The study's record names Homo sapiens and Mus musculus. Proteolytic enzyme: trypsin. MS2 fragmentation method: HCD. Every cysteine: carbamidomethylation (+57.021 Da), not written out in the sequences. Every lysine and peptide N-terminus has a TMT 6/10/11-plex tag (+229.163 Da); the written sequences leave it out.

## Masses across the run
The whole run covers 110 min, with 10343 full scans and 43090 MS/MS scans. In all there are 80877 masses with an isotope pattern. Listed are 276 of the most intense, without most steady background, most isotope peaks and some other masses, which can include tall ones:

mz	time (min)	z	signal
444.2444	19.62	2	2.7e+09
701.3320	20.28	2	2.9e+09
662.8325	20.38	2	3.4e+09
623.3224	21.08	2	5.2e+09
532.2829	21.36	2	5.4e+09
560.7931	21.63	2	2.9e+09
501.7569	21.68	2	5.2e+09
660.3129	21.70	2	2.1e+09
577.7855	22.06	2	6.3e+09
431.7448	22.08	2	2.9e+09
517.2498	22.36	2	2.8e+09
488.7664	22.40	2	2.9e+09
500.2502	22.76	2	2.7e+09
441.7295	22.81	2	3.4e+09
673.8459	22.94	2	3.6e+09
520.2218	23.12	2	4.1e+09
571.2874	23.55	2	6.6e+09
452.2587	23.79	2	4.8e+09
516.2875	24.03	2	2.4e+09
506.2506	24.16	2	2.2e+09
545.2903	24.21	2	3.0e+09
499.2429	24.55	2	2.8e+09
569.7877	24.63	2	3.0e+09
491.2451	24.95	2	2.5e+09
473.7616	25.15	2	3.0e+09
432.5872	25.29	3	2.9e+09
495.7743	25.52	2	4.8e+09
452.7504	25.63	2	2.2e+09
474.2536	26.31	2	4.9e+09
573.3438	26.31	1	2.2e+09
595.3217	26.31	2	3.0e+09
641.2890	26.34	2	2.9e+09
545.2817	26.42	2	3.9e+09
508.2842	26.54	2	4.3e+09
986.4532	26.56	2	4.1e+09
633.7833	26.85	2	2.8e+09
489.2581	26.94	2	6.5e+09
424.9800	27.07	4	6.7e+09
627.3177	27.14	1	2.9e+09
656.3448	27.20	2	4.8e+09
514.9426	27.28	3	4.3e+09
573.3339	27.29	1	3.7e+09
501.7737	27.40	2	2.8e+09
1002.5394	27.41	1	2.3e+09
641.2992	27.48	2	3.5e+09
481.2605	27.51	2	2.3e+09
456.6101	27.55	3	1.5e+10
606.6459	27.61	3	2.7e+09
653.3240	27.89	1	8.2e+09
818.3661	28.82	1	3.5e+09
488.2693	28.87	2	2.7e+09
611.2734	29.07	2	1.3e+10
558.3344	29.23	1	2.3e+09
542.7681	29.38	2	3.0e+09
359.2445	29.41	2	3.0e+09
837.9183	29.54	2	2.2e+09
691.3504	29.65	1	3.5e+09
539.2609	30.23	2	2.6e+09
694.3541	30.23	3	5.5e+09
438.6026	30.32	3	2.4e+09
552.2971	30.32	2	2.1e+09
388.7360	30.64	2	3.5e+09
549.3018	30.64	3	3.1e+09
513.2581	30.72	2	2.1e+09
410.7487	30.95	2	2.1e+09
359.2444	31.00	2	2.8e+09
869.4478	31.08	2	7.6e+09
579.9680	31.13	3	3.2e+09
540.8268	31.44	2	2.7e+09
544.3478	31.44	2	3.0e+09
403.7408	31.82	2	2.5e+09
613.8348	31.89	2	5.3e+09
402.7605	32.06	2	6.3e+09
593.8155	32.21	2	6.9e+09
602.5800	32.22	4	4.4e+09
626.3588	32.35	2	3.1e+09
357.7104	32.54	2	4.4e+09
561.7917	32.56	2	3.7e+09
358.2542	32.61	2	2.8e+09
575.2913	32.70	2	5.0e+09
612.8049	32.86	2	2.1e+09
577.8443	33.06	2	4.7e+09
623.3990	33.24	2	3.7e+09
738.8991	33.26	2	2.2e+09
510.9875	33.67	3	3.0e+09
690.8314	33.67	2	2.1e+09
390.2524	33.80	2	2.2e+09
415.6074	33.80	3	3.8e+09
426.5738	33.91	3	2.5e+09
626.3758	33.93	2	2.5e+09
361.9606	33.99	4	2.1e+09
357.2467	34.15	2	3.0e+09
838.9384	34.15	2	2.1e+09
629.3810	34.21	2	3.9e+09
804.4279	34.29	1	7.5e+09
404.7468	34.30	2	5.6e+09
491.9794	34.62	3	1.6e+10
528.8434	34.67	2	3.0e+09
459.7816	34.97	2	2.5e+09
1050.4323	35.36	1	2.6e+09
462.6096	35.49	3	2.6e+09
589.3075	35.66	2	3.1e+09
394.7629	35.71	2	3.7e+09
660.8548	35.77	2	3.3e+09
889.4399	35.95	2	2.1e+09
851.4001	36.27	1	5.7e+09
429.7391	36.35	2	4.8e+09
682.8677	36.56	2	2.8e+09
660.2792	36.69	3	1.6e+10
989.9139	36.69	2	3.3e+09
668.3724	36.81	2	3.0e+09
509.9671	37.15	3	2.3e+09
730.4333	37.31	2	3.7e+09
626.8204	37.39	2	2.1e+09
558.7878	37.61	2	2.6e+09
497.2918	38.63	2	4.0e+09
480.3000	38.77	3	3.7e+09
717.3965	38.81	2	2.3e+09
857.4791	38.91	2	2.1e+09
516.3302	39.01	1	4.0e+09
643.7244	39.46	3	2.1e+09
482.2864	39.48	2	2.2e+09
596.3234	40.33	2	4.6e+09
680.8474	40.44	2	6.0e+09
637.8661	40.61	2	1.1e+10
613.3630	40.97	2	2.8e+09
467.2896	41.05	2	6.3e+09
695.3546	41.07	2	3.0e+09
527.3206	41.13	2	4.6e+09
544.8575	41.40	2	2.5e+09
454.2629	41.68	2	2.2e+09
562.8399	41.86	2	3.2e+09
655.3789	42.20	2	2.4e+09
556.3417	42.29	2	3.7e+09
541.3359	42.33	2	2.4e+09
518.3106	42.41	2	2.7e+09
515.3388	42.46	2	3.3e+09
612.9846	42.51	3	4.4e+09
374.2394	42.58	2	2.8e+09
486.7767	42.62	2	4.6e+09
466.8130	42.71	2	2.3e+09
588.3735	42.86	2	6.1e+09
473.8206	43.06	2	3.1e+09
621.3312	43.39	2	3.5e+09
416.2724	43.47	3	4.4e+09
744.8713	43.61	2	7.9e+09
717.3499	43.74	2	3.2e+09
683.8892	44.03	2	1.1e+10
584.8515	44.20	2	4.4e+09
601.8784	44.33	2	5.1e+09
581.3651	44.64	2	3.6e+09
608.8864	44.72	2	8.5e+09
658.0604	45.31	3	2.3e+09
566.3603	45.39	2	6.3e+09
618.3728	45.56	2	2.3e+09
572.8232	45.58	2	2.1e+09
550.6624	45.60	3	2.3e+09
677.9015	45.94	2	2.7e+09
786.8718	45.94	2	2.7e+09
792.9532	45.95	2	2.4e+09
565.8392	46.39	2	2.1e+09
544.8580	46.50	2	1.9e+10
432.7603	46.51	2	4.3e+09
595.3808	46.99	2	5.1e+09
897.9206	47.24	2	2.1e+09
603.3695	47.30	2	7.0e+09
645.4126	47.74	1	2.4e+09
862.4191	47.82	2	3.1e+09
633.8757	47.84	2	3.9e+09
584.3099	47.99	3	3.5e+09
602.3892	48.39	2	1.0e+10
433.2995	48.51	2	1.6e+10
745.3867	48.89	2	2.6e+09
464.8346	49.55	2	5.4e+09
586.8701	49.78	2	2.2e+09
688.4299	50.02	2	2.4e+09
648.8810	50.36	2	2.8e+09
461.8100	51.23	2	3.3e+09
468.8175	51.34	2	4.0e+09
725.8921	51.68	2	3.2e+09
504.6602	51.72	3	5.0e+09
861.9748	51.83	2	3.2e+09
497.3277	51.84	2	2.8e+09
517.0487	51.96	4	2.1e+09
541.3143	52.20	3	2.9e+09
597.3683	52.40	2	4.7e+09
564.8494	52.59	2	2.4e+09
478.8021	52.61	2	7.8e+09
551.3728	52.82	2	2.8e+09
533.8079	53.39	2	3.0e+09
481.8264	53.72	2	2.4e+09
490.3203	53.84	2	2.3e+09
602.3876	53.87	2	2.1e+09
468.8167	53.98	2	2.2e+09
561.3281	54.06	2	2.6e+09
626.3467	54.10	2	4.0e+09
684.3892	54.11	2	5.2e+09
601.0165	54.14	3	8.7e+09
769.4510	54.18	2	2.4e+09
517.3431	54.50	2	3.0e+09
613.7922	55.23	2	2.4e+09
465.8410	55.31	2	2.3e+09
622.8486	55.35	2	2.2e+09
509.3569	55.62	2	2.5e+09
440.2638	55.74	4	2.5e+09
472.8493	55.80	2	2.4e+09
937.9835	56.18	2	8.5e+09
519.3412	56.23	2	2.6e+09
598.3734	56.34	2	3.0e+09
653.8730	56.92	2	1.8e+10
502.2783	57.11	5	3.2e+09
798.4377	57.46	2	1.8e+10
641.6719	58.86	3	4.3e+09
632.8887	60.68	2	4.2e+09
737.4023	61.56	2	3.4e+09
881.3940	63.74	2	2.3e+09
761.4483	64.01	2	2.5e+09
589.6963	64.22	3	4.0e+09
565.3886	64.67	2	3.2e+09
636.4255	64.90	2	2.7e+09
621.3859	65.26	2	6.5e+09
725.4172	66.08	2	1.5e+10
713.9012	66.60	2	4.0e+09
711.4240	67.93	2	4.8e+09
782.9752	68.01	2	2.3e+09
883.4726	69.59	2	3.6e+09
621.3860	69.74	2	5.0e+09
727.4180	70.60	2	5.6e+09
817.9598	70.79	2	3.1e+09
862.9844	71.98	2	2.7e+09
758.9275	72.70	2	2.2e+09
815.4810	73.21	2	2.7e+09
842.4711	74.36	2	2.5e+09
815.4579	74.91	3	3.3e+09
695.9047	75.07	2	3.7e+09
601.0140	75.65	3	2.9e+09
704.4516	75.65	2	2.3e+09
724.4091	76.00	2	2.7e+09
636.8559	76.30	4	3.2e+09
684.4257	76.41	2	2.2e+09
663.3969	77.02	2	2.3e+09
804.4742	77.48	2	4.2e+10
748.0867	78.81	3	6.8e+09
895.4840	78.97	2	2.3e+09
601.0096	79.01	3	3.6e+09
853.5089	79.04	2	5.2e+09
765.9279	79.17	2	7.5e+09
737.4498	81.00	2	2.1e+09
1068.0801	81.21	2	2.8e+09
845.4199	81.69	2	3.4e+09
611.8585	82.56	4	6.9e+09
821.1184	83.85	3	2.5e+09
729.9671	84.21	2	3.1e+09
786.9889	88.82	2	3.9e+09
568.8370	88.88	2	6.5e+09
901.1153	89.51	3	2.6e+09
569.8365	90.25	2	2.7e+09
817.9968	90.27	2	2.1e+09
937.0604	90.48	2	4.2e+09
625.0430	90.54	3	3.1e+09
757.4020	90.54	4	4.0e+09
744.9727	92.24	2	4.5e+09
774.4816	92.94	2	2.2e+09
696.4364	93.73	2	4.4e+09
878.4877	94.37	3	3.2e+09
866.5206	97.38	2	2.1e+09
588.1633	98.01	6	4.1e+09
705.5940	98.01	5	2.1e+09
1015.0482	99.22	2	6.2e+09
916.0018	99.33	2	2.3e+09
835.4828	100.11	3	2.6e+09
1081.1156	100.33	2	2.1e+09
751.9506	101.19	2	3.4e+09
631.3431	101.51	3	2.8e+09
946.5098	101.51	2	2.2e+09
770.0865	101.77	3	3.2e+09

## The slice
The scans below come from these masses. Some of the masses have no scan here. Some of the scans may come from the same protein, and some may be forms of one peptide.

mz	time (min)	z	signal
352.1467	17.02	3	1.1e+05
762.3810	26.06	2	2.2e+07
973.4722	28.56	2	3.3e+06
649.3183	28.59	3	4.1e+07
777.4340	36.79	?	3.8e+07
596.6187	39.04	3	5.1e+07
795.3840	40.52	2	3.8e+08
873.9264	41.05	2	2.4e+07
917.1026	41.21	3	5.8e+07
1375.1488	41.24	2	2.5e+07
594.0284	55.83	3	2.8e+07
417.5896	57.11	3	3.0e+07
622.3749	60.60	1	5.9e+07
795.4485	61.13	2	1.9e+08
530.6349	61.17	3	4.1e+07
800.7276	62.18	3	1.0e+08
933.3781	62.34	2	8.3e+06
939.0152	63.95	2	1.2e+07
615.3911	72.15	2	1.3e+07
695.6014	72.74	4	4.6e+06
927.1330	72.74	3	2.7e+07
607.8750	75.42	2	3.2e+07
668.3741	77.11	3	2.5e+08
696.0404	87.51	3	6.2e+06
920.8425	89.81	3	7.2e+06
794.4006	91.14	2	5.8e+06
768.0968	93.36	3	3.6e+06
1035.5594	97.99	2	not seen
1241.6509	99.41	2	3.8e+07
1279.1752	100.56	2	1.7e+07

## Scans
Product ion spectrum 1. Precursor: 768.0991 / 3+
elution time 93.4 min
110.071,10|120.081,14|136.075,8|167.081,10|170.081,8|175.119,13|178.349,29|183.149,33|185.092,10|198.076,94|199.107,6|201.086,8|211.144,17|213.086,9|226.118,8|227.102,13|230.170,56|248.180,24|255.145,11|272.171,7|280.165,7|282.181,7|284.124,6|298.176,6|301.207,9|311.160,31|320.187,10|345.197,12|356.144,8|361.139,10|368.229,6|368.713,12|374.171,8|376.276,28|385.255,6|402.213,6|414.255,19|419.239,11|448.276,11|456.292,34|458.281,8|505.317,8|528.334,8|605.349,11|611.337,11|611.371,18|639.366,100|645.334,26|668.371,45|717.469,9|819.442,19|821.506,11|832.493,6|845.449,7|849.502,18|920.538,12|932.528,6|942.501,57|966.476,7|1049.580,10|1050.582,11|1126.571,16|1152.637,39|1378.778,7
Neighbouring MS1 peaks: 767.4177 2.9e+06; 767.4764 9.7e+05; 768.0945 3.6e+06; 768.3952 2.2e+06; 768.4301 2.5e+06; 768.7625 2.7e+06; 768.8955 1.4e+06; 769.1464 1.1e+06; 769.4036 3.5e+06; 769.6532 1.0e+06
Fragment ions:
y1: 175.12
y2: 272.17
y3: 419.24
y5: 645.33
y7: 845.45
y8: 942.50
y10: 1152.64
b2: 414.26
b4: 639.37
b6: 849.50
b7: 920.54
b8: 1049.58
y2-NH3: 255.15
y3-NH3: 402.21
a4: 611.37
a6: 821.51
internal-IPS-H2O: 280.17
internal-PLA: 282.18
internal-IPS: 298.18
internal-PEF: 374.17
F immonium: 120.08
whole tag: 230.17
b8 isotope: 1050.58
Best hit: PSPQPLAETPIPSLPEFPR (good, 90%)
Source protein: Tensin-1 (TNS1, Q9HBL0, Homo sapiens)

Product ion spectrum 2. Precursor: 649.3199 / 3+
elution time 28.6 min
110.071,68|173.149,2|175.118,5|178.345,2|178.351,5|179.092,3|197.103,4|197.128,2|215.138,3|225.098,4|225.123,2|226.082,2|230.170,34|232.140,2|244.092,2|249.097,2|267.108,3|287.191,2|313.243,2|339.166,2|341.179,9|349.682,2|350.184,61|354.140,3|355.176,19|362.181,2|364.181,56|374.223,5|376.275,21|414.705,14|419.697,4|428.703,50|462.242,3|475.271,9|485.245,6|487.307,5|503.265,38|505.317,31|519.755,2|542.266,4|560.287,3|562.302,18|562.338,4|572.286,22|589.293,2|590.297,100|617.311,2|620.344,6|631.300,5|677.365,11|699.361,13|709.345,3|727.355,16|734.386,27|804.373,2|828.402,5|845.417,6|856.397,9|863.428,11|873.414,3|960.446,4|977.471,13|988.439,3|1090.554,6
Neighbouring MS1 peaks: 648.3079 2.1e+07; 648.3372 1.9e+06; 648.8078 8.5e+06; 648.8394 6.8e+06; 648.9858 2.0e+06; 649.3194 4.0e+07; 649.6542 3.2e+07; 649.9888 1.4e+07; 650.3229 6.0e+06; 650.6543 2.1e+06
Fragment ions:
y1: 376.28
y2: 505.32
y3: 620.34
y4: 677.37
y5: 734.39
y6: 863.43
y7: 977.47
y8: 1090.55
b1: 287.19
b2: 374.22
b3: 503.27
b4: 590.30
b5: 727.36
b5++: 364.18
b6: 856.40
b6++: 428.70
b7++: 485.25
b8++: 542.27
y2-H2O: 487.31
y6-H2O: 845.42
y7-NH3: 960.45
b4-H2O: 572.29
b5-H2O: 709.35
b5-H2O++: 355.18
b6-H2O++: 419.70
a3: 475.27
a4: 562.30
a5: 699.36
a6: 828.40
internal-SH-CO: 197.10
internal-SH: 225.10
internal-NE-H2O: 226.08
internal-NE: 244.09
internal-HE-H2O: 249.10
internal-HE: 267.11
internal-ESH: 354.14
H immonium: 110.07
whole tag: 230.17
Best hit: GSESHELNEGGDEK (firm, 99%)
Source protein: F-actin-uncapping protein LRRC16A (CARMIL1, Q5VZK9, Homo sapiens)

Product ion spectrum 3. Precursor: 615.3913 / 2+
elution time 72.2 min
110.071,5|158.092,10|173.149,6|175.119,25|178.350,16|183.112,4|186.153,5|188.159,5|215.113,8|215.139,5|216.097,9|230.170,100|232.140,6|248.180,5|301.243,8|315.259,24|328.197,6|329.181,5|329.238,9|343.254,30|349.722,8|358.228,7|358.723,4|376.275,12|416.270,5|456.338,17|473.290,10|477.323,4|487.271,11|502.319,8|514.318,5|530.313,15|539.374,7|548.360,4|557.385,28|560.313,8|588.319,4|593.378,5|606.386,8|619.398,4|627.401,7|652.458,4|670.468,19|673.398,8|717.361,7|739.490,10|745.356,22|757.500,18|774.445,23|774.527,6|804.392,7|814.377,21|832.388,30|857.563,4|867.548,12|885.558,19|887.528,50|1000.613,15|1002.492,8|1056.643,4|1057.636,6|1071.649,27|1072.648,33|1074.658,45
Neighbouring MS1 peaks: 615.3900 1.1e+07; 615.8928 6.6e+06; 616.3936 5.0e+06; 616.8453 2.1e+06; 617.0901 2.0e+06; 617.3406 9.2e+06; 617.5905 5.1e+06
Fragment ions:
y1: 175.12
y2: 232.14
y5: 560.31
y6: 673.40
y7: 774.45
y8: 887.53
b1: 343.25
b2: 456.34
b3: 557.39
b4: 670.47
b5: 757.50
b6: 885.56
y1-NH3: 158.09
y2-NH3: 215.11
y3-NH3: 328.20
b3-H2O: 539.37
b4-H2O: 652.46
b5-H2O: 739.49
b6-H2O: 867.55
a1: 315.26
a6: 857.56
precursor-H2O++: 606.39
internal-LT: 215.14
internal-SQ: 216.10
internal-LSQ: 329.18
whole tag: 230.17
Best hit: ILTLSQIGR (firm, 99%)
Source protein: 26S proteasome non-ATPase regulatory subunit 5 (PSMD5, Q16401, Homo sapiens)

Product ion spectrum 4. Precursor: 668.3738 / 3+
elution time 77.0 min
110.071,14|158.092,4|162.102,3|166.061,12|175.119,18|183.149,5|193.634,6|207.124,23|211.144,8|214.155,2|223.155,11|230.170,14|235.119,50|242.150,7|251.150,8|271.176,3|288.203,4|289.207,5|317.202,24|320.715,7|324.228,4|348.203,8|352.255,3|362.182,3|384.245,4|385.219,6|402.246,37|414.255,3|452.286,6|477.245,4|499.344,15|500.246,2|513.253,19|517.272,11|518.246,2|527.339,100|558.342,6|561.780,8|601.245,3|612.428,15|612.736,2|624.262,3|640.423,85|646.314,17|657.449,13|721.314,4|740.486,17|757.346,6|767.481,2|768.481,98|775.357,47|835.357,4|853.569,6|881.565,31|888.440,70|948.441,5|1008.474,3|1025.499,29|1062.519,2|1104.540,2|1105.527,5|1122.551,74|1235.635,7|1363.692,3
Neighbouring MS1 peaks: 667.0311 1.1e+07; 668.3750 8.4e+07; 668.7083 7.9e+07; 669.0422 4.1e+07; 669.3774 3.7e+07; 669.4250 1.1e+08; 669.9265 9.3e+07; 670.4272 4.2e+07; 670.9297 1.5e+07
Fragment ions:
y1: 175.12
y2: 288.20
y3: 402.25
y4: 517.27
y5: 646.31
y6: 775.36
y7: 888.44
y8: 1025.50
y8++: 513.25
y9: 1122.55
y9++: 561.78
y10: 1235.64
y11: 1363.69
b1: 317.20
b2: 414.26
b3: 527.34
b4: 640.42
b5: 768.48
b6: 881.57
b8++: 558.34
y1-NH3: 158.09
y2-NH3: 271.18
y3-NH3: 385.22
y4-NH3: 500.25
y6-H2O: 757.35
y8-NH3: 1008.47
y9-H2O: 1104.54
y9-NH3: 1105.53
a1: 289.21
a3: 499.34
a4: 612.43
a5: 740.49
a6: 853.57
internal-PL-CO: 183.15
internal-PH-CO: 207.12
internal-PL: 211.14
internal-LQ-CO: 214.16
internal-HI-CO: 223.16
internal-PH: 235.12
internal-LQ: 242.15
internal-HI: 251.15
internal-PLL: 324.23
internal-LPH: 348.20
internal-PLLQ: 452.29
internal-PHIE: 477.25
internal-PHIEED: 721.31
H immonium: 110.07
whole tag: 230.17
Best hit: SPLLQLPHIEEDNLR (firm, 99%)
Source protein: Translocation protein SEC63 homolog (SEC63, Q9UGP8, Homo sapiens)

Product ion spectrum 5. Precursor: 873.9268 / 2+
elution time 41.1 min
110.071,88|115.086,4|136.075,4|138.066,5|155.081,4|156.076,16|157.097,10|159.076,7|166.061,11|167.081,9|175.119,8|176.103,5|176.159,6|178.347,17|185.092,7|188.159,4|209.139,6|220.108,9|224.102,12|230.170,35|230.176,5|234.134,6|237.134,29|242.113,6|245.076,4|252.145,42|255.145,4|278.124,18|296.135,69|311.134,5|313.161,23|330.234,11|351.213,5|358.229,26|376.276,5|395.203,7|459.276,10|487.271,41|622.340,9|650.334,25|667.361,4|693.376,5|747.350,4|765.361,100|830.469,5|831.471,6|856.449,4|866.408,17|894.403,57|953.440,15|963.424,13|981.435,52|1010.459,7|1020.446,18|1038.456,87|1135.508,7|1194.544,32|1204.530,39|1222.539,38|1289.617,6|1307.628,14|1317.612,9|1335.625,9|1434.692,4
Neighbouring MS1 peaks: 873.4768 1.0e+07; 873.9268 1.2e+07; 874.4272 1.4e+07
Fragment ions:
y1: 176.10
y2: 313.16
b1: 358.23
b2: 487.27
b3: 650.33
b4: 765.36
b5: 894.40
b6: 981.44
b7: 1038.46
b8: 1135.51
b9: 1222.54
b10: 1335.63
b11: 1434.69
y1-NH3: 159.08
y2-NH3: 296.14
y3-NH3: 395.20
b4-H2O: 747.35
b6-H2O: 963.42
b7-H2O: 1020.45
b9-H2O: 1204.53
b10-H2O: 1317.61
a1: 330.23
a2: 459.28
a3: 622.34
a5: 866.41
a6: 953.44
a7: 1010.46
a9: 1194.54
a10: 1307.63
internal-GP: 155.08
internal-PS-CO: 157.10
internal-PS-H2O: 167.08
internal-PS: 185.09
internal-VH-CO: 209.14
internal-SGP-H2O: 224.10
internal-VH: 237.13
internal-SGP: 242.11
internal-DE: 245.08
H immonium: 110.07
Y immonium: 136.08
whole tag: 230.17
Best hit: QEYDESGPSIVHR(+0.98) (good, 90%)
Source protein: Actin, cytoplasmic 2 (ACTG1, P63261, Homo sapiens) (or a close relative)

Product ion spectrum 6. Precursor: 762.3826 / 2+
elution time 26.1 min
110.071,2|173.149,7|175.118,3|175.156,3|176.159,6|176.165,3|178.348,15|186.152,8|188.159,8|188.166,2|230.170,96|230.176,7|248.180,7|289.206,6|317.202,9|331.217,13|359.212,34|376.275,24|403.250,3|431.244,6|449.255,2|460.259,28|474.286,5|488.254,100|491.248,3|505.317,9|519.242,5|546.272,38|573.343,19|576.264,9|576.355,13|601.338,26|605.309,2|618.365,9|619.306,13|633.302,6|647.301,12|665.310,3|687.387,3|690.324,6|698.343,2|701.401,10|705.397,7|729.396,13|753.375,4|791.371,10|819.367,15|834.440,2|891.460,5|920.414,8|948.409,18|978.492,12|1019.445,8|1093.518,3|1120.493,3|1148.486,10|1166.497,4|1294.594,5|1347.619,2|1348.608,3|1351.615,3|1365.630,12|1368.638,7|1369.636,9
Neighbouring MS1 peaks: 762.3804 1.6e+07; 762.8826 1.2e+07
Fragment ions:
y1: 376.28
y2: 505.32
y3: 576.36
y4: 705.40
y5: 834.44
y6: 891.46
y7: 978.49
y8: 1093.52
b1: 317.20
b2: 431.24
b3: 546.27
b4: 633.30
b5: 690.32
b6: 819.37
b7: 948.41
b8: 1019.45
b9: 1148.49
y4-H2O: 687.39
a1: 289.21
a2: 403.25
a4: 605.31
a6: 791.37
a7: 920.41
a9: 1120.49
precursor-H2O++: 753.38
whole tag: 230.17
Best hit: SNDSGEEAEK (firm, 99%)
Source protein: F-actin-uncapping protein LRRC16A (CARMIL1, Q5VZK9, Homo sapiens)

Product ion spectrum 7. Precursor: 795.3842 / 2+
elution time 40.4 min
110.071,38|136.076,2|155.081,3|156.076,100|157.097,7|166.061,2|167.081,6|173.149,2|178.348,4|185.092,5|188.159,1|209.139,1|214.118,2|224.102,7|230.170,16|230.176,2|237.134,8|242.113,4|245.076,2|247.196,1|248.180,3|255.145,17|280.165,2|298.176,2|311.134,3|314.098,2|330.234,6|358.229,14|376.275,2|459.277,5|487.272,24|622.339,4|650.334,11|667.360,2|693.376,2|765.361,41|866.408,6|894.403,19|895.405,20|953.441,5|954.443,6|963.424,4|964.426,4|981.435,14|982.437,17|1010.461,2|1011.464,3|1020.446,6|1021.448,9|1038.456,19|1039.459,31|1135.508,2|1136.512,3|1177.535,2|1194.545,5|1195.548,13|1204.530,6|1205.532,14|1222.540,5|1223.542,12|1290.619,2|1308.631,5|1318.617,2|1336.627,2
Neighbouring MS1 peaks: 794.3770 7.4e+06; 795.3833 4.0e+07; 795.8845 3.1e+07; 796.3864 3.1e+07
Against scan 5, this peptide measures about 157.09 Da lighter. Shared peaks include scan 5's b2, b3, b4, b5, b6, b7, b8 and b9. Moved by the same mass: scan 5's y2 to 156.08 (y1 here).
Fragment ions:
y1: 156.08
y2: 255.15
b1: 358.23
b2: 487.27
b3: 650.33
b4: 765.36
b5: 894.40
b6: 981.44
b7: 1038.46
b8: 1135.51
b9: 1222.54
y2-H2O: 237.13
b6-H2O: 963.42
b7-H2O: 1020.45
b9-H2O: 1204.53
a1: 330.23
a2: 459.28
a3: 622.34
a5: 866.41
a6: 953.44
a7: 1010.46
a9: 1194.55
internal-GP: 155.08
internal-PS-CO: 157.10
internal-PS-H2O: 167.08
internal-PS: 185.09
internal-SGP-H2O: 224.10
internal-SGP: 242.11
internal-DE: 245.08
internal-PSI-H2O: 280.17
internal-PSI: 298.18
H immonium: 110.07
Y immonium: 136.08
whole tag: 230.17
b5 isotope: 895.41
b6-H2O isotope: 964.43
Best hit: QEYDESGPSIVH (firm, 99%)
Source protein: Actin, cytoplasmic 2 (ACTG1, P63261, Homo sapiens) (or a close relative)

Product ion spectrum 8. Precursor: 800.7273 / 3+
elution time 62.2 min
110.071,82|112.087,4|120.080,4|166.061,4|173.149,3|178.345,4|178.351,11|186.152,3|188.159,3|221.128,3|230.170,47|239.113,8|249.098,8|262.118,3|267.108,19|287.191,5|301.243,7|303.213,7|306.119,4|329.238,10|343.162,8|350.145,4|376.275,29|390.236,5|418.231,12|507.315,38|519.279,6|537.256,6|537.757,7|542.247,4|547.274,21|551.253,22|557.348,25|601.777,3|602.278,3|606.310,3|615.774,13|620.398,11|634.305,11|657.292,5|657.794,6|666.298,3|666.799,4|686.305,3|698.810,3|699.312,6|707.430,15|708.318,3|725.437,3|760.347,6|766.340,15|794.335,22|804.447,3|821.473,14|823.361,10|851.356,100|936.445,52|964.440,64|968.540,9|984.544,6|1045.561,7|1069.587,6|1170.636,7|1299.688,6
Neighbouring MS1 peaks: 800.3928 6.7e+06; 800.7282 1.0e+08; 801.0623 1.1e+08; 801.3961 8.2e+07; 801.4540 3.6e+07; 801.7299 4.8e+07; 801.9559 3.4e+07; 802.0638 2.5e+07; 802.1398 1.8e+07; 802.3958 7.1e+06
Fragment ions:
y1: 376.28
y2: 507.32
y3: 620.40
y4: 707.43
y5: 821.47
y6: 968.54
y7: 1069.59
y8: 1170.64
y9: 1299.69
b1: 287.19
b2: 418.23
b3: 547.27
b4: 634.31
b5: 794.34
b6: 851.36
b7: 964.44
b8++: 551.25
b9++: 615.77
b10++: 666.30
y5-NH3: 804.45
b8-H2O++: 542.25
b10-H2O++: 657.29
a2: 390.24
a3: 519.28
a4: 606.31
a5: 766.34
a6: 823.36
a7: 936.45
internal-HE-CO: 239.11
internal-HE-H2O: 249.10
internal-FN: 262.12
internal-HE: 267.11
H immonium: 110.07
F immonium: 120.08
whole tag: 230.17
b10-H2O++ isotope: 657.79
b10++ isotope: 666.80
Best hit: GMESCGIHETTFNSIMK (firm, 99%)
Source protein: Actin, cytoplasmic 2 (ACTG1, P63261, Homo sapiens) (or a close relative)

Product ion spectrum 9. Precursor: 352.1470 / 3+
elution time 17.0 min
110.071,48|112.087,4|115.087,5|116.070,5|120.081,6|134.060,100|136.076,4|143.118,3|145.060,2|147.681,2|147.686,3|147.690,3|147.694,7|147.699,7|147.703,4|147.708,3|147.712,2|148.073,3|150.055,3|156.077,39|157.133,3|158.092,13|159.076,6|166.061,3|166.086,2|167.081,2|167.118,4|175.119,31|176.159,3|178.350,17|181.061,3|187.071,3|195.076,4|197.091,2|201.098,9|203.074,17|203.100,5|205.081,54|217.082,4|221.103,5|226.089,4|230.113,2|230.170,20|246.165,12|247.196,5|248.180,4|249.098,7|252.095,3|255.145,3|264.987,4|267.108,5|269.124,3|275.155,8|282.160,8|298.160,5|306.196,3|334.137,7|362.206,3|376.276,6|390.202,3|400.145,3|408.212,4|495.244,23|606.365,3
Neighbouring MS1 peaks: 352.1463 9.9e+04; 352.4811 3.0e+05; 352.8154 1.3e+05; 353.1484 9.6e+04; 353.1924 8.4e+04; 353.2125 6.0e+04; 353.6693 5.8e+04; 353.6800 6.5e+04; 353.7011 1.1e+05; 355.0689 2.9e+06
Fragment ions: -
Best hit: no peptide assigned

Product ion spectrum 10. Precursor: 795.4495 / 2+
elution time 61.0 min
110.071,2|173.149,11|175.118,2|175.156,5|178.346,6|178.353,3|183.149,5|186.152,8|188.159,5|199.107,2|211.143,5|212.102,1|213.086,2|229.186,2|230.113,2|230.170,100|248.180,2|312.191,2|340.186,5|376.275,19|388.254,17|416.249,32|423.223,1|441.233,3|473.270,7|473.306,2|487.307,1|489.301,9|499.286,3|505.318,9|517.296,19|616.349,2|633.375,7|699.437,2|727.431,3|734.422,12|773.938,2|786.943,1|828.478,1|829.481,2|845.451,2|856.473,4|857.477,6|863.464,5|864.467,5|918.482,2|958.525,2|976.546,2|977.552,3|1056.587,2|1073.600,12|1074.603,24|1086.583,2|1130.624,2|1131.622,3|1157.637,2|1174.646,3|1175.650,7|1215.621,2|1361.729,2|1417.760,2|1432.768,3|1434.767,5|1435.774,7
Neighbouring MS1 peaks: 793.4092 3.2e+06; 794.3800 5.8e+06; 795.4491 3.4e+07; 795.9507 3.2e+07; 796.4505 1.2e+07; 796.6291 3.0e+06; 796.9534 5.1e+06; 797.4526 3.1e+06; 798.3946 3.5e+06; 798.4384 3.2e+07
Fragment ions:
y1: 376.28
y2: 505.32
y3: 633.38
y4: 734.42
y5: 863.46
y6: 976.55
y7: 1073.60
y8: 1174.65
b1: 416.25
b2: 517.30
b4: 727.43
b5: 856.47
y2-H2O: 487.31
y3-NH3: 616.35
y5-H2O: 845.45
b2-H2O: 499.29
a1: 388.25
a2: 489.30
a4: 699.44
a5: 828.48
internal-TPL: 312.19
internal-PLE: 340.19
internal-TPLE: 441.23
whole tag: 230.17
y5 isotope: 864.47
Best hit: WTPLETQEK (firm, 99%)
Source protein: Polypeptide N-acetylgalactosaminyltransferase 6 (GALNT6, Q8NCL4, Homo sapiens)

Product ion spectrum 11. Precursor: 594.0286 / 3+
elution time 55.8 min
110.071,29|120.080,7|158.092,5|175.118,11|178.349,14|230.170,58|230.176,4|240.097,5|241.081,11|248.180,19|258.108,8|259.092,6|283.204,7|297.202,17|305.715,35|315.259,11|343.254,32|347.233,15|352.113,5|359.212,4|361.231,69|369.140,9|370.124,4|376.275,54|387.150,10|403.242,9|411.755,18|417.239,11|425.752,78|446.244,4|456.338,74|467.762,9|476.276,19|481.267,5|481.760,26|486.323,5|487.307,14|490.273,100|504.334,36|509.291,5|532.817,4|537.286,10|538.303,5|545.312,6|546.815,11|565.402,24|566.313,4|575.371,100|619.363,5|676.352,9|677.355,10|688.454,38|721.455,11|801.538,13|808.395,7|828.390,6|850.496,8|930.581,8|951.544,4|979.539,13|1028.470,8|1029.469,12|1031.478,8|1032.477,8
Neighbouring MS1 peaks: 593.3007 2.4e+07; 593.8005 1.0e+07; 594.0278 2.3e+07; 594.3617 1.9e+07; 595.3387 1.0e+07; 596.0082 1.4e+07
Fragment ions:
y1: 376.28
y2: 504.33
y3: 575.37
y4: 688.45
y5: 801.54
y6: 930.58
b1: 343.25
b2: 456.34
b3++: 297.20
b4: 721.46
b4++: 361.23
b5: 850.50
b5++: 425.75
b6: 979.54
b6++: 490.27
b7++: 546.82
y2-H2O: 486.32
y2-NH3: 487.31
b5-NH3++: 417.24
b6-H2O++: 481.27
b6-NH3++: 481.76
b7-NH3++: 538.30
a1: 315.26
a3: 565.40
a6: 951.54
internal-QE-H2O: 240.10
internal-EE-H2O: 241.08
internal-QE: 258.11
internal-EE: 259.09
internal-QEE-H2O: 369.14
internal-QEE: 387.15
H immonium: 110.07
whole tag: 230.17
Best hit: ILHQEELIAQK (firm, 99%)
Source protein: SURP and G-patch domain-containing protein 1 (SUGP1, Q8IWZ8, Homo sapiens)

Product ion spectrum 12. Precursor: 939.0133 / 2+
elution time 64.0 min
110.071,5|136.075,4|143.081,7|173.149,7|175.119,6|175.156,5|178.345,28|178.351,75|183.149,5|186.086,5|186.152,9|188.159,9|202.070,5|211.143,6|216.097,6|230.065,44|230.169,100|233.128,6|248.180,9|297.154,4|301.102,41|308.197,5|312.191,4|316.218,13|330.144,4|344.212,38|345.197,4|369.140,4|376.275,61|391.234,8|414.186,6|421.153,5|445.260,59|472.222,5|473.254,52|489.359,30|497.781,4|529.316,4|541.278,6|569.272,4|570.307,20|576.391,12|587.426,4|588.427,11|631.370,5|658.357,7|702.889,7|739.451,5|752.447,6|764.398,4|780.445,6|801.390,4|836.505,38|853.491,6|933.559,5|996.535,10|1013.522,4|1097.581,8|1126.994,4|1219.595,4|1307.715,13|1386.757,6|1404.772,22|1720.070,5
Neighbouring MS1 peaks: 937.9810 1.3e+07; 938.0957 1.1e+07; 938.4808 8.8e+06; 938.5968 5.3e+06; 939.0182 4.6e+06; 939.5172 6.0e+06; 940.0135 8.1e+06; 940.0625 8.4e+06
Fragment ions:
y1: 376.28
y2: 489.36
y3: 576.39
y4: 739.45
y5: 836.51
y6: 996.54
y7: 1097.58
y9: 1307.72
y10: 1404.77
y10++: 702.89
b1: 344.21
b2: 473.25
b3: 570.31
b5: 780.45
y10-H2O: 1386.76
a1: 316.22
a2: 445.26
a5: 752.45
internal-PL-CO: 183.15
internal-PL: 211.14
internal-PPL: 308.20
internal-PLT: 312.19
internal-CPY: 421.15
internal-PLTC: 472.22
internal-PPLTC: 569.27
Y immonium: 136.08
whole tag: 230.17
Best hit: NEPPLTCPYSLK (firm, 99%)
Source protein: Translocation protein SEC63 homolog (SEC63, Q9UGP8, Homo sapiens)

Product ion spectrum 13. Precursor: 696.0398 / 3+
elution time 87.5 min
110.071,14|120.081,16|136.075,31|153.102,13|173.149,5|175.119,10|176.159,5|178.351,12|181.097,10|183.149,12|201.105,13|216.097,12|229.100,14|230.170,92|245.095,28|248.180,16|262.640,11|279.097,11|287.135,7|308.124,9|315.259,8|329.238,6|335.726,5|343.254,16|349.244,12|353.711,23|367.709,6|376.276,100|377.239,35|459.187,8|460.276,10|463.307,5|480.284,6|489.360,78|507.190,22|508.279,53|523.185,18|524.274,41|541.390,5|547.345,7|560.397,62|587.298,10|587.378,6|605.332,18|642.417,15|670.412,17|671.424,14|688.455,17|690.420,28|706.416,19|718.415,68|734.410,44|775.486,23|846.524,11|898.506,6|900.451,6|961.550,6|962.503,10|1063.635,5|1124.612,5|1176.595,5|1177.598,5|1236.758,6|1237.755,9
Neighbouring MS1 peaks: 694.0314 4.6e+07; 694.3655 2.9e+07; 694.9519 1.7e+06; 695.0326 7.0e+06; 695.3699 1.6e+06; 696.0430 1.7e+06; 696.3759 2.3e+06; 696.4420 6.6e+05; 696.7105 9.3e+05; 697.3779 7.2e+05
Fragment ions:
y1: 376.28
y2: 489.36
y3: 560.40
y4: 688.46
y5: 775.49
y6: 846.52
y7: 961.55
y8: 1124.61
b1: 377.24
b2: 508.28
b3: 605.33
b4: 718.42
b6: 962.50
y4-NH3: 671.42
b6-CH4SO: 898.51
b8-CH4SO: 1176.60
a1: 349.24
a2: 480.28
a4: 690.42
internal-MP-CO: 201.11
internal-SQ: 216.10
internal-MP: 229.10
internal-PM(+15.99): 245.10
internal-YD: 279.10
internal-ASQ: 287.14
internal-PM(+15.99)YD: 523.19
F immonium: 120.08
Y immonium: 136.08
whole tag: 230.17
b8-CH4SO isotope: 1177.60
Best hit: FMPIPM(+15.99)YDASQALK (tentative, 55%); FM(+15.99)PIPMYDASQALK (tentative, 40%)
The fragments leave the site open.
Source protein: F-actin-uncapping protein LRRC16A (CARMIL1, Q5VZK9, Homo sapiens)

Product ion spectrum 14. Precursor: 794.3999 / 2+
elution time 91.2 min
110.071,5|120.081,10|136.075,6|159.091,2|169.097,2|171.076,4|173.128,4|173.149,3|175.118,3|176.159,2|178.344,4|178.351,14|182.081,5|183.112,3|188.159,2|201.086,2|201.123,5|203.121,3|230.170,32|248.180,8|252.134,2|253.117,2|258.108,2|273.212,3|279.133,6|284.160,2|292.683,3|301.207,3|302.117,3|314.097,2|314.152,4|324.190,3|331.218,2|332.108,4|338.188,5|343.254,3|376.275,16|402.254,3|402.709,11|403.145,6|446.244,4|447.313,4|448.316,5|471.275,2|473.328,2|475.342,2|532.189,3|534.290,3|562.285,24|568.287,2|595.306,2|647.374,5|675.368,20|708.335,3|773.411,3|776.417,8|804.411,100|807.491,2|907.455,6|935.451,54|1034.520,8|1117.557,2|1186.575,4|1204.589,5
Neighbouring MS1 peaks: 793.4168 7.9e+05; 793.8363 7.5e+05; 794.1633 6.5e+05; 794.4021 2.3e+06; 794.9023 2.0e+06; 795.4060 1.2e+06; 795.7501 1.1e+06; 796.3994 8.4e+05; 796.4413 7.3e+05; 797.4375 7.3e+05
Fragment ions:
y1: 182.08
y2: 253.12
b1: 301.21
b2: 402.25
b3: 562.29
b4: 675.37
b5: 804.41
b6: 935.45
b7: 1034.52
b8-H2O: 1117.56
b9-H2O: 1204.59
a1: 273.21
a3: 534.29
a4: 647.37
a5: 776.42
a6: 907.46
internal-VT-CO: 173.13
internal-VT-H2O: 183.11
internal-VT: 201.12
Y immonium: 136.08
whole tag: 230.17
Best hit: ATCIEMVTSLAY (firm, 99%)
Source protein: 26S proteasome non-ATPase regulatory subunit 5 (PSMD5, Q16401, Homo sapiens)

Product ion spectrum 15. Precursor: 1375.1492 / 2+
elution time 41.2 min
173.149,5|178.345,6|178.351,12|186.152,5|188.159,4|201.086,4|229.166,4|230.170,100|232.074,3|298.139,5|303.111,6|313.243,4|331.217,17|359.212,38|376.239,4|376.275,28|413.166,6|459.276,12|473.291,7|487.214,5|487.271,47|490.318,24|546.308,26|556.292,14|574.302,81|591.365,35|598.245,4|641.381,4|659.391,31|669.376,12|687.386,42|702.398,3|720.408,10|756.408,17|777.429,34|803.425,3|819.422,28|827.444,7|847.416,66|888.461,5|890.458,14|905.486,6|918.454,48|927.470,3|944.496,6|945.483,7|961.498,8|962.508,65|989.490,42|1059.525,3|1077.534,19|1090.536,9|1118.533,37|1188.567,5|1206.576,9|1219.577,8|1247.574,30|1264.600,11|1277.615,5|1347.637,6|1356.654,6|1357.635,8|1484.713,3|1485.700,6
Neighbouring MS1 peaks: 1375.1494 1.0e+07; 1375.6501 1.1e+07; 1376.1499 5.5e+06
Fragment ions:
y1: 376.28
y2: 490.32
y3: 591.37
y4: 720.41
y5: 777.43
y6: 905.49
y7: 962.51
y8: 1077.53
y9: 1206.58
y10: 1277.62
b1: 359.21
b2: 487.27
b3: 574.30
b4: 687.39
b5: 847.42
b6: 918.45
b7: 989.49
b8: 1118.53
b9: 1247.57
y2-NH3: 473.29
y4-H2O: 702.40
y6-NH3: 888.46
y7-H2O: 944.50
y7-NH3: 945.48
y8-H2O: 1059.53
y9-H2O: 1188.57
y11-H2O: 1356.65
y12-H2O: 1484.71
y12-NH3: 1485.70
b3-H2O: 556.29
b4-H2O: 669.38
a1: 331.22
a2: 459.28
a3: 546.31
a4: 659.39
a5: 819.42
a6: 890.46
a7: 961.50
a8: 1090.54
a9: 1219.58
internal-AE: 201.09
internal-CA: 232.07
internal-PAE: 298.14
internal-CAA: 303.11
internal-PAED: 413.17
internal-PAEDGQ: 598.25
whole tag: 230.17
Best hit: EQSICAAEEQPAEDGQGETNK (firm, 99%)
Source protein: Translocation protein SEC63 homolog (SEC63, Q9UGP8, Homo sapiens)

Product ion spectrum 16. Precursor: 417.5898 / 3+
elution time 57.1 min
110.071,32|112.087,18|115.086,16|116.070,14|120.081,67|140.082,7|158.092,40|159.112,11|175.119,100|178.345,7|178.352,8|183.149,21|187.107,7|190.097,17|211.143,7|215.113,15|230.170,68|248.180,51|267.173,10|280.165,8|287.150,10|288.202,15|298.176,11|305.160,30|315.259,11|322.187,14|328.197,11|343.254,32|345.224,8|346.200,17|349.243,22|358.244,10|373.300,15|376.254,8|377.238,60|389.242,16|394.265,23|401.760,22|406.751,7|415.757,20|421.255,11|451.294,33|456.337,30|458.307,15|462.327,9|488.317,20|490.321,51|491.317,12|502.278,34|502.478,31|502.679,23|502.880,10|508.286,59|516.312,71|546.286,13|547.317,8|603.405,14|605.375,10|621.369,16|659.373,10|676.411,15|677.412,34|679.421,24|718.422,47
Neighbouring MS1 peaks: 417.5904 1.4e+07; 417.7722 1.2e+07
Fragment ions:
y1: 175.12
y2: 322.19
y3: 421.26
y4: 508.29
y5: 621.37
y6: 718.42
b1: 377.24
b2++: 267.17
b5++: 415.76
y1-NH3: 158.09
y2-NH3: 305.16
b2-NH3: 516.31
b5-H2O++: 406.75
a1: 349.24
internal-PIS-H2O: 280.17
internal-PIS: 298.18
R-NH3 immonium: 112.09
F immonium: 120.08
whole tag: 230.17
Best hit: FRPISVFR (firm, 99%)
Source protein: DDB1- and CUL4-associated factor 1 (DCAF1, Q9Y4B6, Homo sapiens)

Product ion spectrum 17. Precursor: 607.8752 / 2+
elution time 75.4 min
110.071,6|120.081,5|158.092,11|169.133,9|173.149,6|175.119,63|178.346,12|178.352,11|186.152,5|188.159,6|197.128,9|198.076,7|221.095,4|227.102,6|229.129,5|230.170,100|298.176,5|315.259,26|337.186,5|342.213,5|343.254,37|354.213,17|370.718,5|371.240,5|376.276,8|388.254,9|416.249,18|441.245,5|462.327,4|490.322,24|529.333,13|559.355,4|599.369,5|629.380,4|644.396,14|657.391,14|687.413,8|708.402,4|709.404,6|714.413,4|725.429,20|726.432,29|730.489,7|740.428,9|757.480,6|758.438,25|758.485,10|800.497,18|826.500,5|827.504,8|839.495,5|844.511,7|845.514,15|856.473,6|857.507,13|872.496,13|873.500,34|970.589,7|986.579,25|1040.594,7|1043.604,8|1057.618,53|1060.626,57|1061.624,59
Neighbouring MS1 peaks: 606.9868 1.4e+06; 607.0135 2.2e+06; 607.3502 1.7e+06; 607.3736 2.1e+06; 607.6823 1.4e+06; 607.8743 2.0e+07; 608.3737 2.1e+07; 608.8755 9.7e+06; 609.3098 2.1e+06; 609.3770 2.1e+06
Fragment ions:
y1: 175.12
y3: 371.24
y7: 725.43
y8: 872.50
b1: 343.25
b2: 490.32
b4: 644.40
b5: 757.48
b6: 844.51
y1-NH3: 158.09
y3-NH3: 354.21
y4-NH3: 441.25
y7-NH3: 708.40
b6-H2O: 826.50
a1: 315.26
a2: 462.33
internal-LSP: 298.18
F immonium: 120.08
whole tag: 230.17
Best hit: IFPGLSPVR (firm, 99%)
Source protein: F-actin-uncapping protein LRRC16A (CARMIL1, Q5VZK9, Homo sapiens)
Probable co-eluting peptide: WIQTVLAR (2+, m/z 608.37): b2 529.33, y5 559.36, b3 657.39, y6 687.41, b4 758.44, y7 800.50, b5 857.51, b6 970.59

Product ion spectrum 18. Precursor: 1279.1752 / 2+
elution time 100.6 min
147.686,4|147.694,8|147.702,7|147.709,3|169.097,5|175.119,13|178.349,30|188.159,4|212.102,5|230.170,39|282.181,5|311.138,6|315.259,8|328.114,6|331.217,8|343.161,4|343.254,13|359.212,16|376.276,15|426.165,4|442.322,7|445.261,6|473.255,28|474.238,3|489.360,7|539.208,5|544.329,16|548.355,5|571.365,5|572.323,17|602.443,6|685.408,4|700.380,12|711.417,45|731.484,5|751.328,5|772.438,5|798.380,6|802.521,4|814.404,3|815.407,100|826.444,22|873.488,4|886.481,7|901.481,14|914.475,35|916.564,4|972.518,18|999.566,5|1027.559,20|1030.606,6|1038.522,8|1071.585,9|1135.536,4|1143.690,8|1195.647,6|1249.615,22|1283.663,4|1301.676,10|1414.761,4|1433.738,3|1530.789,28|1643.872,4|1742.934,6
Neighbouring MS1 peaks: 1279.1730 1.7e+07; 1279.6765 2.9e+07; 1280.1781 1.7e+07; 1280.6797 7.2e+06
Fragment ions:
y1: 175.12
y4: 548.36
y5: 711.42
y6: 826.44
y8: 1038.52
y10: 1249.62
y12: 1433.74
y13: 1530.79
y14: 1643.87
y15: 1742.93
b1: 359.21
b2: 473.26
b3: 572.32
b4: 700.38
b5: 815.41
b6: 914.48
b7: 1027.56
b9: 1195.65
y9-NH3: 1135.54
b5-NH3: 798.38
a1: 331.22
a2: 445.26
a3: 544.33
a6: 886.48
a7: 999.57
internal-PA: 169.10
internal-PN: 212.10
internal-LPA: 282.18
internal-YF: 311.14
internal-PDD: 328.11
internal-VQD: 343.16
internal-DYF: 426.17
internal-PNPDD: 539.21
internal-PDDYFL: 751.33
whole tag: 230.17
Best hit: ENVQDVLPALPNPDDYFLLR (firm, 99%)
Source protein: SEC14-like protein 2 (SEC14L2, O76054, Homo sapiens) (or a close relative)

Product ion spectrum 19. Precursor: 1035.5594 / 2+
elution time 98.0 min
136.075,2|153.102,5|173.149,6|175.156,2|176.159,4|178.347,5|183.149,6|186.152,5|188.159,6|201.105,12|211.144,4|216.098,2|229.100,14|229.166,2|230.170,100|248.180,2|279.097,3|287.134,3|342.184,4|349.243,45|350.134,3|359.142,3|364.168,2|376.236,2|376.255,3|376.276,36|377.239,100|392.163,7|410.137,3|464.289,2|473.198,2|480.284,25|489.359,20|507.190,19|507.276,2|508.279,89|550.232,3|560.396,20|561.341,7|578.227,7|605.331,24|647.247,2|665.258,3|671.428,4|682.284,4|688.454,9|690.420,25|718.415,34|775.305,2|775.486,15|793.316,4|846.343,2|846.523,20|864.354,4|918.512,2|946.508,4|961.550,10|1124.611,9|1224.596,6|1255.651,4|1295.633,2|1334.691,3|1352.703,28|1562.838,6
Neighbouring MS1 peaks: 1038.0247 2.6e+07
Fragment ions:
y1: 376.28
y2: 489.36
y3: 560.40
y4: 688.45
y5: 775.49
y6: 846.52
y7: 961.55
y8: 1124.61
y9: 1255.65
y10: 1352.70
y12: 1562.84
b1: 377.24
b2: 508.28
b3: 605.33
b4: 718.42
b6: 946.51
b8: 1224.60
b9: 1295.63
y4-NH3: 671.43
y10-H2O: 1334.69
a1: 349.24
a2: 480.28
a4: 690.42
a6: 918.51
internal-PI-CO: 183.15
internal-MP-CO: 201.11
internal-PI: 211.14
internal-SQ: 216.10
internal-MP: 229.10
internal-YD: 279.10
internal-ASQ: 287.13
internal-MPI: 342.18
internal-YDA: 350.13
internal-PMY: 392.16
internal-MYD: 410.14
internal-PMYD: 507.19
internal-PMYDA: 578.23
internal-PMYDAS: 665.26
Y immonium: 136.08
whole tag: 230.17
Best hit: FMPIPMYDASQALK (firm, 99%)
Source protein: F-actin-uncapping protein LRRC16A (CARMIL1, Q5VZK9, Homo sapiens)

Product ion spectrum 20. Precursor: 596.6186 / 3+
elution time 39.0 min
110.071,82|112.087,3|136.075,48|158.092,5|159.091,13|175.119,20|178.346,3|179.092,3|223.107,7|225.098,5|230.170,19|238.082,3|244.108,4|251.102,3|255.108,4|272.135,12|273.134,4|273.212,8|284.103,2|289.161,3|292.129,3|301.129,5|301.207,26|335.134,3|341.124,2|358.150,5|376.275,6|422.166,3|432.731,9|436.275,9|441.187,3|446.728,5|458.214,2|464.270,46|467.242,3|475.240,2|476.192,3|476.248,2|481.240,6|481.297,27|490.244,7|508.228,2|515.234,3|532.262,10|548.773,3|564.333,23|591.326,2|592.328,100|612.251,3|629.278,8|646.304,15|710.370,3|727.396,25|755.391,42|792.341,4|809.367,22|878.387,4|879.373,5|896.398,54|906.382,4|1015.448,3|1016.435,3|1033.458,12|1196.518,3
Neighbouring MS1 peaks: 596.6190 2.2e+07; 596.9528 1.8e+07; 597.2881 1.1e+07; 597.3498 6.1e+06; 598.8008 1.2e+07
Fragment ions:
y1: 175.12
y2: 289.16
y3: 475.24
y4: 532.26
y5: 646.30
y6: 809.37
y7: 896.40
y8: 1033.46
y9: 1196.52
b1: 301.21
b2: 464.27
b3: 592.33
b4: 755.39
b5++: 446.73
b6++: 490.24
y1-NH3: 158.09
y2-NH3: 272.14
y3-NH3: 458.21
y4-NH3: 515.23
y5-NH3: 629.28
y6-NH3: 792.34
y7-H2O: 878.39
y7-NH3: 879.37
y8-H2O: 1015.45
y8-NH3: 1016.44
y8-H2O++: 508.23
b6-H2O++: 481.24
a1: 273.21
a2: 436.28
a3: 564.33
a4: 727.40
internal-SY-CO: 223.11
internal-HS: 225.10
internal-GW: 244.11
internal-SY: 251.10
internal-YH-CO: 273.13
internal-YQ: 292.13
internal-YH: 301.13
internal-YNG: 335.13
internal-NGW: 358.15
internal-SYNG: 422.17
H immonium: 110.07
R-NH3 immonium: 112.09
Y immonium: 136.08
W immonium: 159.09
whole tag: 230.17
Best hit: AYQYHSYNGWNR (firm, 99%)
Source protein: DnaJ homolog subfamily C member 10 (Dnajc10, Q9DC23, Mus musculus)

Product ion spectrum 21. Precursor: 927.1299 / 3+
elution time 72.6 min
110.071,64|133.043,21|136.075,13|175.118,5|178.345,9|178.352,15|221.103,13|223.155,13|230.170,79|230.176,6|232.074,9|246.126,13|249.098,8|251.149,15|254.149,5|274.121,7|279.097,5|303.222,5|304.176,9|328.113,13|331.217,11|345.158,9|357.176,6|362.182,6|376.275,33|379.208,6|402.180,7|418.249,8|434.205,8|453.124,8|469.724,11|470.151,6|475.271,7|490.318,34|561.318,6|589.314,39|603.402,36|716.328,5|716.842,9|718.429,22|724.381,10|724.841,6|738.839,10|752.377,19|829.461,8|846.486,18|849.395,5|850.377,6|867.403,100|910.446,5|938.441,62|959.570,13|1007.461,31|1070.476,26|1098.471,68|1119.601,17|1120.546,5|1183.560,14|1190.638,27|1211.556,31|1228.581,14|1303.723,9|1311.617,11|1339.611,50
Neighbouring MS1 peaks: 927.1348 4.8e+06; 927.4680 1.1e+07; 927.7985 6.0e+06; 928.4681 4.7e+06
Fragment ions:
y1: 376.28
y2: 490.32
y3: 603.40
y4: 718.43
y5: 846.49
y6: 959.57
y7: 1119.60
y8: 1190.64
y9: 1303.72
b1: 331.22
b2: 418.25
b3: 475.27
b4: 589.31
b5: 752.38
b6: 867.40
b7: 938.44
b8: 1098.47
b9: 1211.56
b10: 1339.61
b11++: 738.84
y5-NH3: 829.46
b6-H2O: 849.40
b6-NH3: 850.38
a1: 303.22
a4: 561.32
a5: 724.38
a7: 910.45
a8: 1070.48
a9: 1183.56
a10: 1311.62
internal-HL-CO: 223.16
internal-AC: 232.07
internal-CL-CO: 246.13
internal-HL: 251.15
internal-CL: 274.12
internal-YD: 279.10
internal-ACL: 345.16
internal-LQD: 357.18
internal-LQH: 379.21
internal-CLQ: 402.18
H immonium: 110.07
C(cam) immonium: 133.04
Y immonium: 136.08
whole tag: 230.17
Best hit: TSGNYDACLQHLACLQDINK (firm, 99%)
Source protein: CCR4-NOT transcription complex subunit 10 (CNOT10, Q9H9A5, Homo sapiens)

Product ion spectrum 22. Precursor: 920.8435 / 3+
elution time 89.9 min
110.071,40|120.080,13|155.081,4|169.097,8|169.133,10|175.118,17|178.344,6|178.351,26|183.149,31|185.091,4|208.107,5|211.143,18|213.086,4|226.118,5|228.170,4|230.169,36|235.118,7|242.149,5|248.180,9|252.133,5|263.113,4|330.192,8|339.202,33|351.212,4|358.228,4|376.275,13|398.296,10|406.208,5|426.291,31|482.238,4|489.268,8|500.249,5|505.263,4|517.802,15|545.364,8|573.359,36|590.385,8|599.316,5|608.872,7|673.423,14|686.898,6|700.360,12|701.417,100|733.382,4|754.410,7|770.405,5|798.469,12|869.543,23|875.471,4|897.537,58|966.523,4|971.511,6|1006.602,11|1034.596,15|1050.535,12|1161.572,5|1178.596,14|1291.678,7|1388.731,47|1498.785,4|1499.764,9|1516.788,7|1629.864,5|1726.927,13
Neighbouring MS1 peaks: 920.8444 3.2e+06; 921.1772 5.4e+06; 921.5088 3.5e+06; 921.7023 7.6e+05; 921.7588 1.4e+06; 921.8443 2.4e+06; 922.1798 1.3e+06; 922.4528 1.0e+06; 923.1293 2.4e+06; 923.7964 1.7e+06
Fragment ions:
y1: 175.12
y9: 1050.54
y10: 1178.60
y11: 1291.68
y12: 1388.73
y13: 1516.79
y14: 1629.86
y15: 1726.93
b2: 426.29
b3: 573.36
b4: 701.42
b5: 798.47
b6: 897.54
b7: 1034.60
b7++: 517.80
b10++: 686.90
y10-NH3: 1161.57
y13-H2O: 1498.79
y13-NH3: 1499.76
a2: 398.30
a3: 545.36
a4: 673.42
a6: 869.54
a7: 1006.60
internal-PA: 169.10
internal-PI-CO: 183.15
internal-PI: 211.14
internal-QP: 226.12
internal-HP: 235.12
internal-IQ: 242.15
internal-PIQ: 339.20
H immonium: 110.07
F immonium: 120.08
whole tag: 230.17
Best hit: PVFQPVHPIQPIQMPAFTTVQR (firm, 99%)
Source protein: CCR4-NOT transcription complex subunit 10 (CNOT10, Q9H9A5, Homo sapiens)

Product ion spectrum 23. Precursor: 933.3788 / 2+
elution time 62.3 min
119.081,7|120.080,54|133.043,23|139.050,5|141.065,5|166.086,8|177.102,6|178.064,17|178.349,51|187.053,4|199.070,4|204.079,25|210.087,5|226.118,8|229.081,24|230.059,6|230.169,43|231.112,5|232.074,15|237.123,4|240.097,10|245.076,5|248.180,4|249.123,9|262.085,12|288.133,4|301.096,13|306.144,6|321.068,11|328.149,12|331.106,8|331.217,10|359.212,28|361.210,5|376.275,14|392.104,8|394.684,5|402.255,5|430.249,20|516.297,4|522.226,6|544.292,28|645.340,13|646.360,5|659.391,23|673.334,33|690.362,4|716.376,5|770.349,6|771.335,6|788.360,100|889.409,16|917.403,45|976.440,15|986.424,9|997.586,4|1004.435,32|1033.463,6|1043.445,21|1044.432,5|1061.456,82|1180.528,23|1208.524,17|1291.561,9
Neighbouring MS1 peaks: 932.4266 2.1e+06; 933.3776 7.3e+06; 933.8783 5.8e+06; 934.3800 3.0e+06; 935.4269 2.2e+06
Fragment ions:
y1: 166.09
y2: 237.12
b1: 359.21
b2: 430.25
b3: 544.29
b4: 673.33
b5: 788.36
b6: 917.40
b7: 1004.44
b8: 1061.46
b9: 1208.52
b5-H2O: 770.35
b5-NH3: 771.34
b7-H2O: 986.42
b8-H2O: 1043.45
b8-NH3: 1044.43
b10-H2O: 1291.56
a1: 331.22
a2: 402.26
a3: 516.30
a4: 645.34
a6: 889.41
a7: 976.44
a8: 1033.46
a9: 1180.53
internal-CA-CO: 204.08
internal-FT-H2O: 231.11
internal-CA: 232.07
internal-ED: 245.08
internal-FT: 249.12
internal-TC: 262.09
internal-GFT-H2O: 288.13
internal-GFT: 306.14
internal-CC: 321.07
internal-CCA: 392.10
F immonium: 120.08
C(cam) immonium: 133.04
whole tag: 230.17
Best hit: EANEDESGFTCCAF (firm, 99%)
Source protein: DDB1- and CUL4-associated factor 1 (DCAF1, Q9Y4B6, Homo sapiens)

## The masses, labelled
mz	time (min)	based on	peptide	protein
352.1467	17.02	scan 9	no label	-
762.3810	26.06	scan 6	SNDSGEEAEK	CARMIL1
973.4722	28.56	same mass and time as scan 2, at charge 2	GSESHELNEGGDEK	CARMIL1
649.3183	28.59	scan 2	GSESHELNEGGDEK	CARMIL1
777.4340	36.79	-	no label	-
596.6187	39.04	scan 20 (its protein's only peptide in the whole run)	AYQYHSYNGWNR	Dnajc10 (rests on one peptide)
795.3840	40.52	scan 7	QEYDESGPSIVH	ACTG1 (or a close relative)
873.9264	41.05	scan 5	QEYDESGPSIVHR(+0.98)	ACTG1 (or a close relative)
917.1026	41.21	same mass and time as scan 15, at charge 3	EQSICAAEEQPAEDGQGETNK	SEC63
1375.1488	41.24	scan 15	EQSICAAEEQPAEDGQGETNK	SEC63
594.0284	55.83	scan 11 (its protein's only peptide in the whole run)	ILHQEELIAQK	SUGP1 (rests on one peptide)
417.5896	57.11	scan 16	FRPISVFR	DCAF1
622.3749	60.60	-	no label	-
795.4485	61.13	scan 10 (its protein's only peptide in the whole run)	WTPLETQEK	GALNT6 (rests on one peptide)
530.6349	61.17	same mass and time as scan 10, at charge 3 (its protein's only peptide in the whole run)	WTPLETQEK	GALNT6 (rests on one peptide)
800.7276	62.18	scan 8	GMESCGIHETTFNSIMK	ACTG1 (or a close relative)
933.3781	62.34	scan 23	EANEDESGFTCCAF	DCAF1
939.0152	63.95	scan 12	NEPPLTCPYSLK	SEC63
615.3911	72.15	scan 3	ILTLSQIGR	PSMD5
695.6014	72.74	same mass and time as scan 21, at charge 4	TSGNYDACLQHLACLQDINK	CNOT10
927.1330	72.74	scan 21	TSGNYDACLQHLACLQDINK	CNOT10
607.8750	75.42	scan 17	IFPGLSPVR	CARMIL1
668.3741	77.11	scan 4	SPLLQLPHIEEDNLR	SEC63
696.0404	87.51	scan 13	FMPIPM(+15.99)YDASQALK (site uncertain)	CARMIL1
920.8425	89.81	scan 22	PVFQPVHPIQPIQMPAFTTVQR	CNOT10
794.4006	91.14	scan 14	ATCIEMVTSLAY	PSMD5
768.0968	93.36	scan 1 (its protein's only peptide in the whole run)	PSPQPLAETPIPSLPEFPR	TNS1 (rests on one peptide)
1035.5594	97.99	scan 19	FMPIPMYDASQALK	CARMIL1
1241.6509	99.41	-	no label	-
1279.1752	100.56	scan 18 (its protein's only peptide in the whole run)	ENVQDVLPALPNPDDYFLLR	SEC14L2 (or a close relative) (rests on one peptide)

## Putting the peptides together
- Scans 2, 6, 13, 17 and 19: 4 peptides of F-actin-uncapping protein LRRC16A (CARMIL1, Q5VZK9, Homo sapiens). These scans cover residues 117-125, 631-644, 1046-1059 and 1357-1366 of its 1371 residues.
- Scans 3 and 14: 2 peptides of 26S proteasome non-ATPase regulatory subunit 5 (PSMD5, Q16401, Homo sapiens). These scans cover residues 101-109 and 225-236 of its 504 residues.
- Scans 4, 12 and 15: 3 peptides of Translocation protein SEC63 homolog (SEC63, Q9UGP8, Homo sapiens). These scans cover residues 289-300, 382-396 and 486-506 of its 760 residues.
- Scans 5, 7 and 8: 3 peptides of Actin, cytoplasmic 2 (ACTG1, P63261, Homo sapiens). These scans cover residues 268-284 and 360-372 of its 375 residues. Each could also come from a close relative.
- Scans 16 and 23: 2 peptides of DDB1- and CUL4-associated factor 1 (DCAF1, Q9Y4B6, Homo sapiens). These scans cover residues 1080-1101 of its 1507 residues.
- Scans 21 and 22: 2 peptides of CCR4-NOT transcription complex subunit 10 (CNOT10, Q9H9A5, Homo sapiens). These scans cover residues 39-58 and 722-743 of its 744 residues.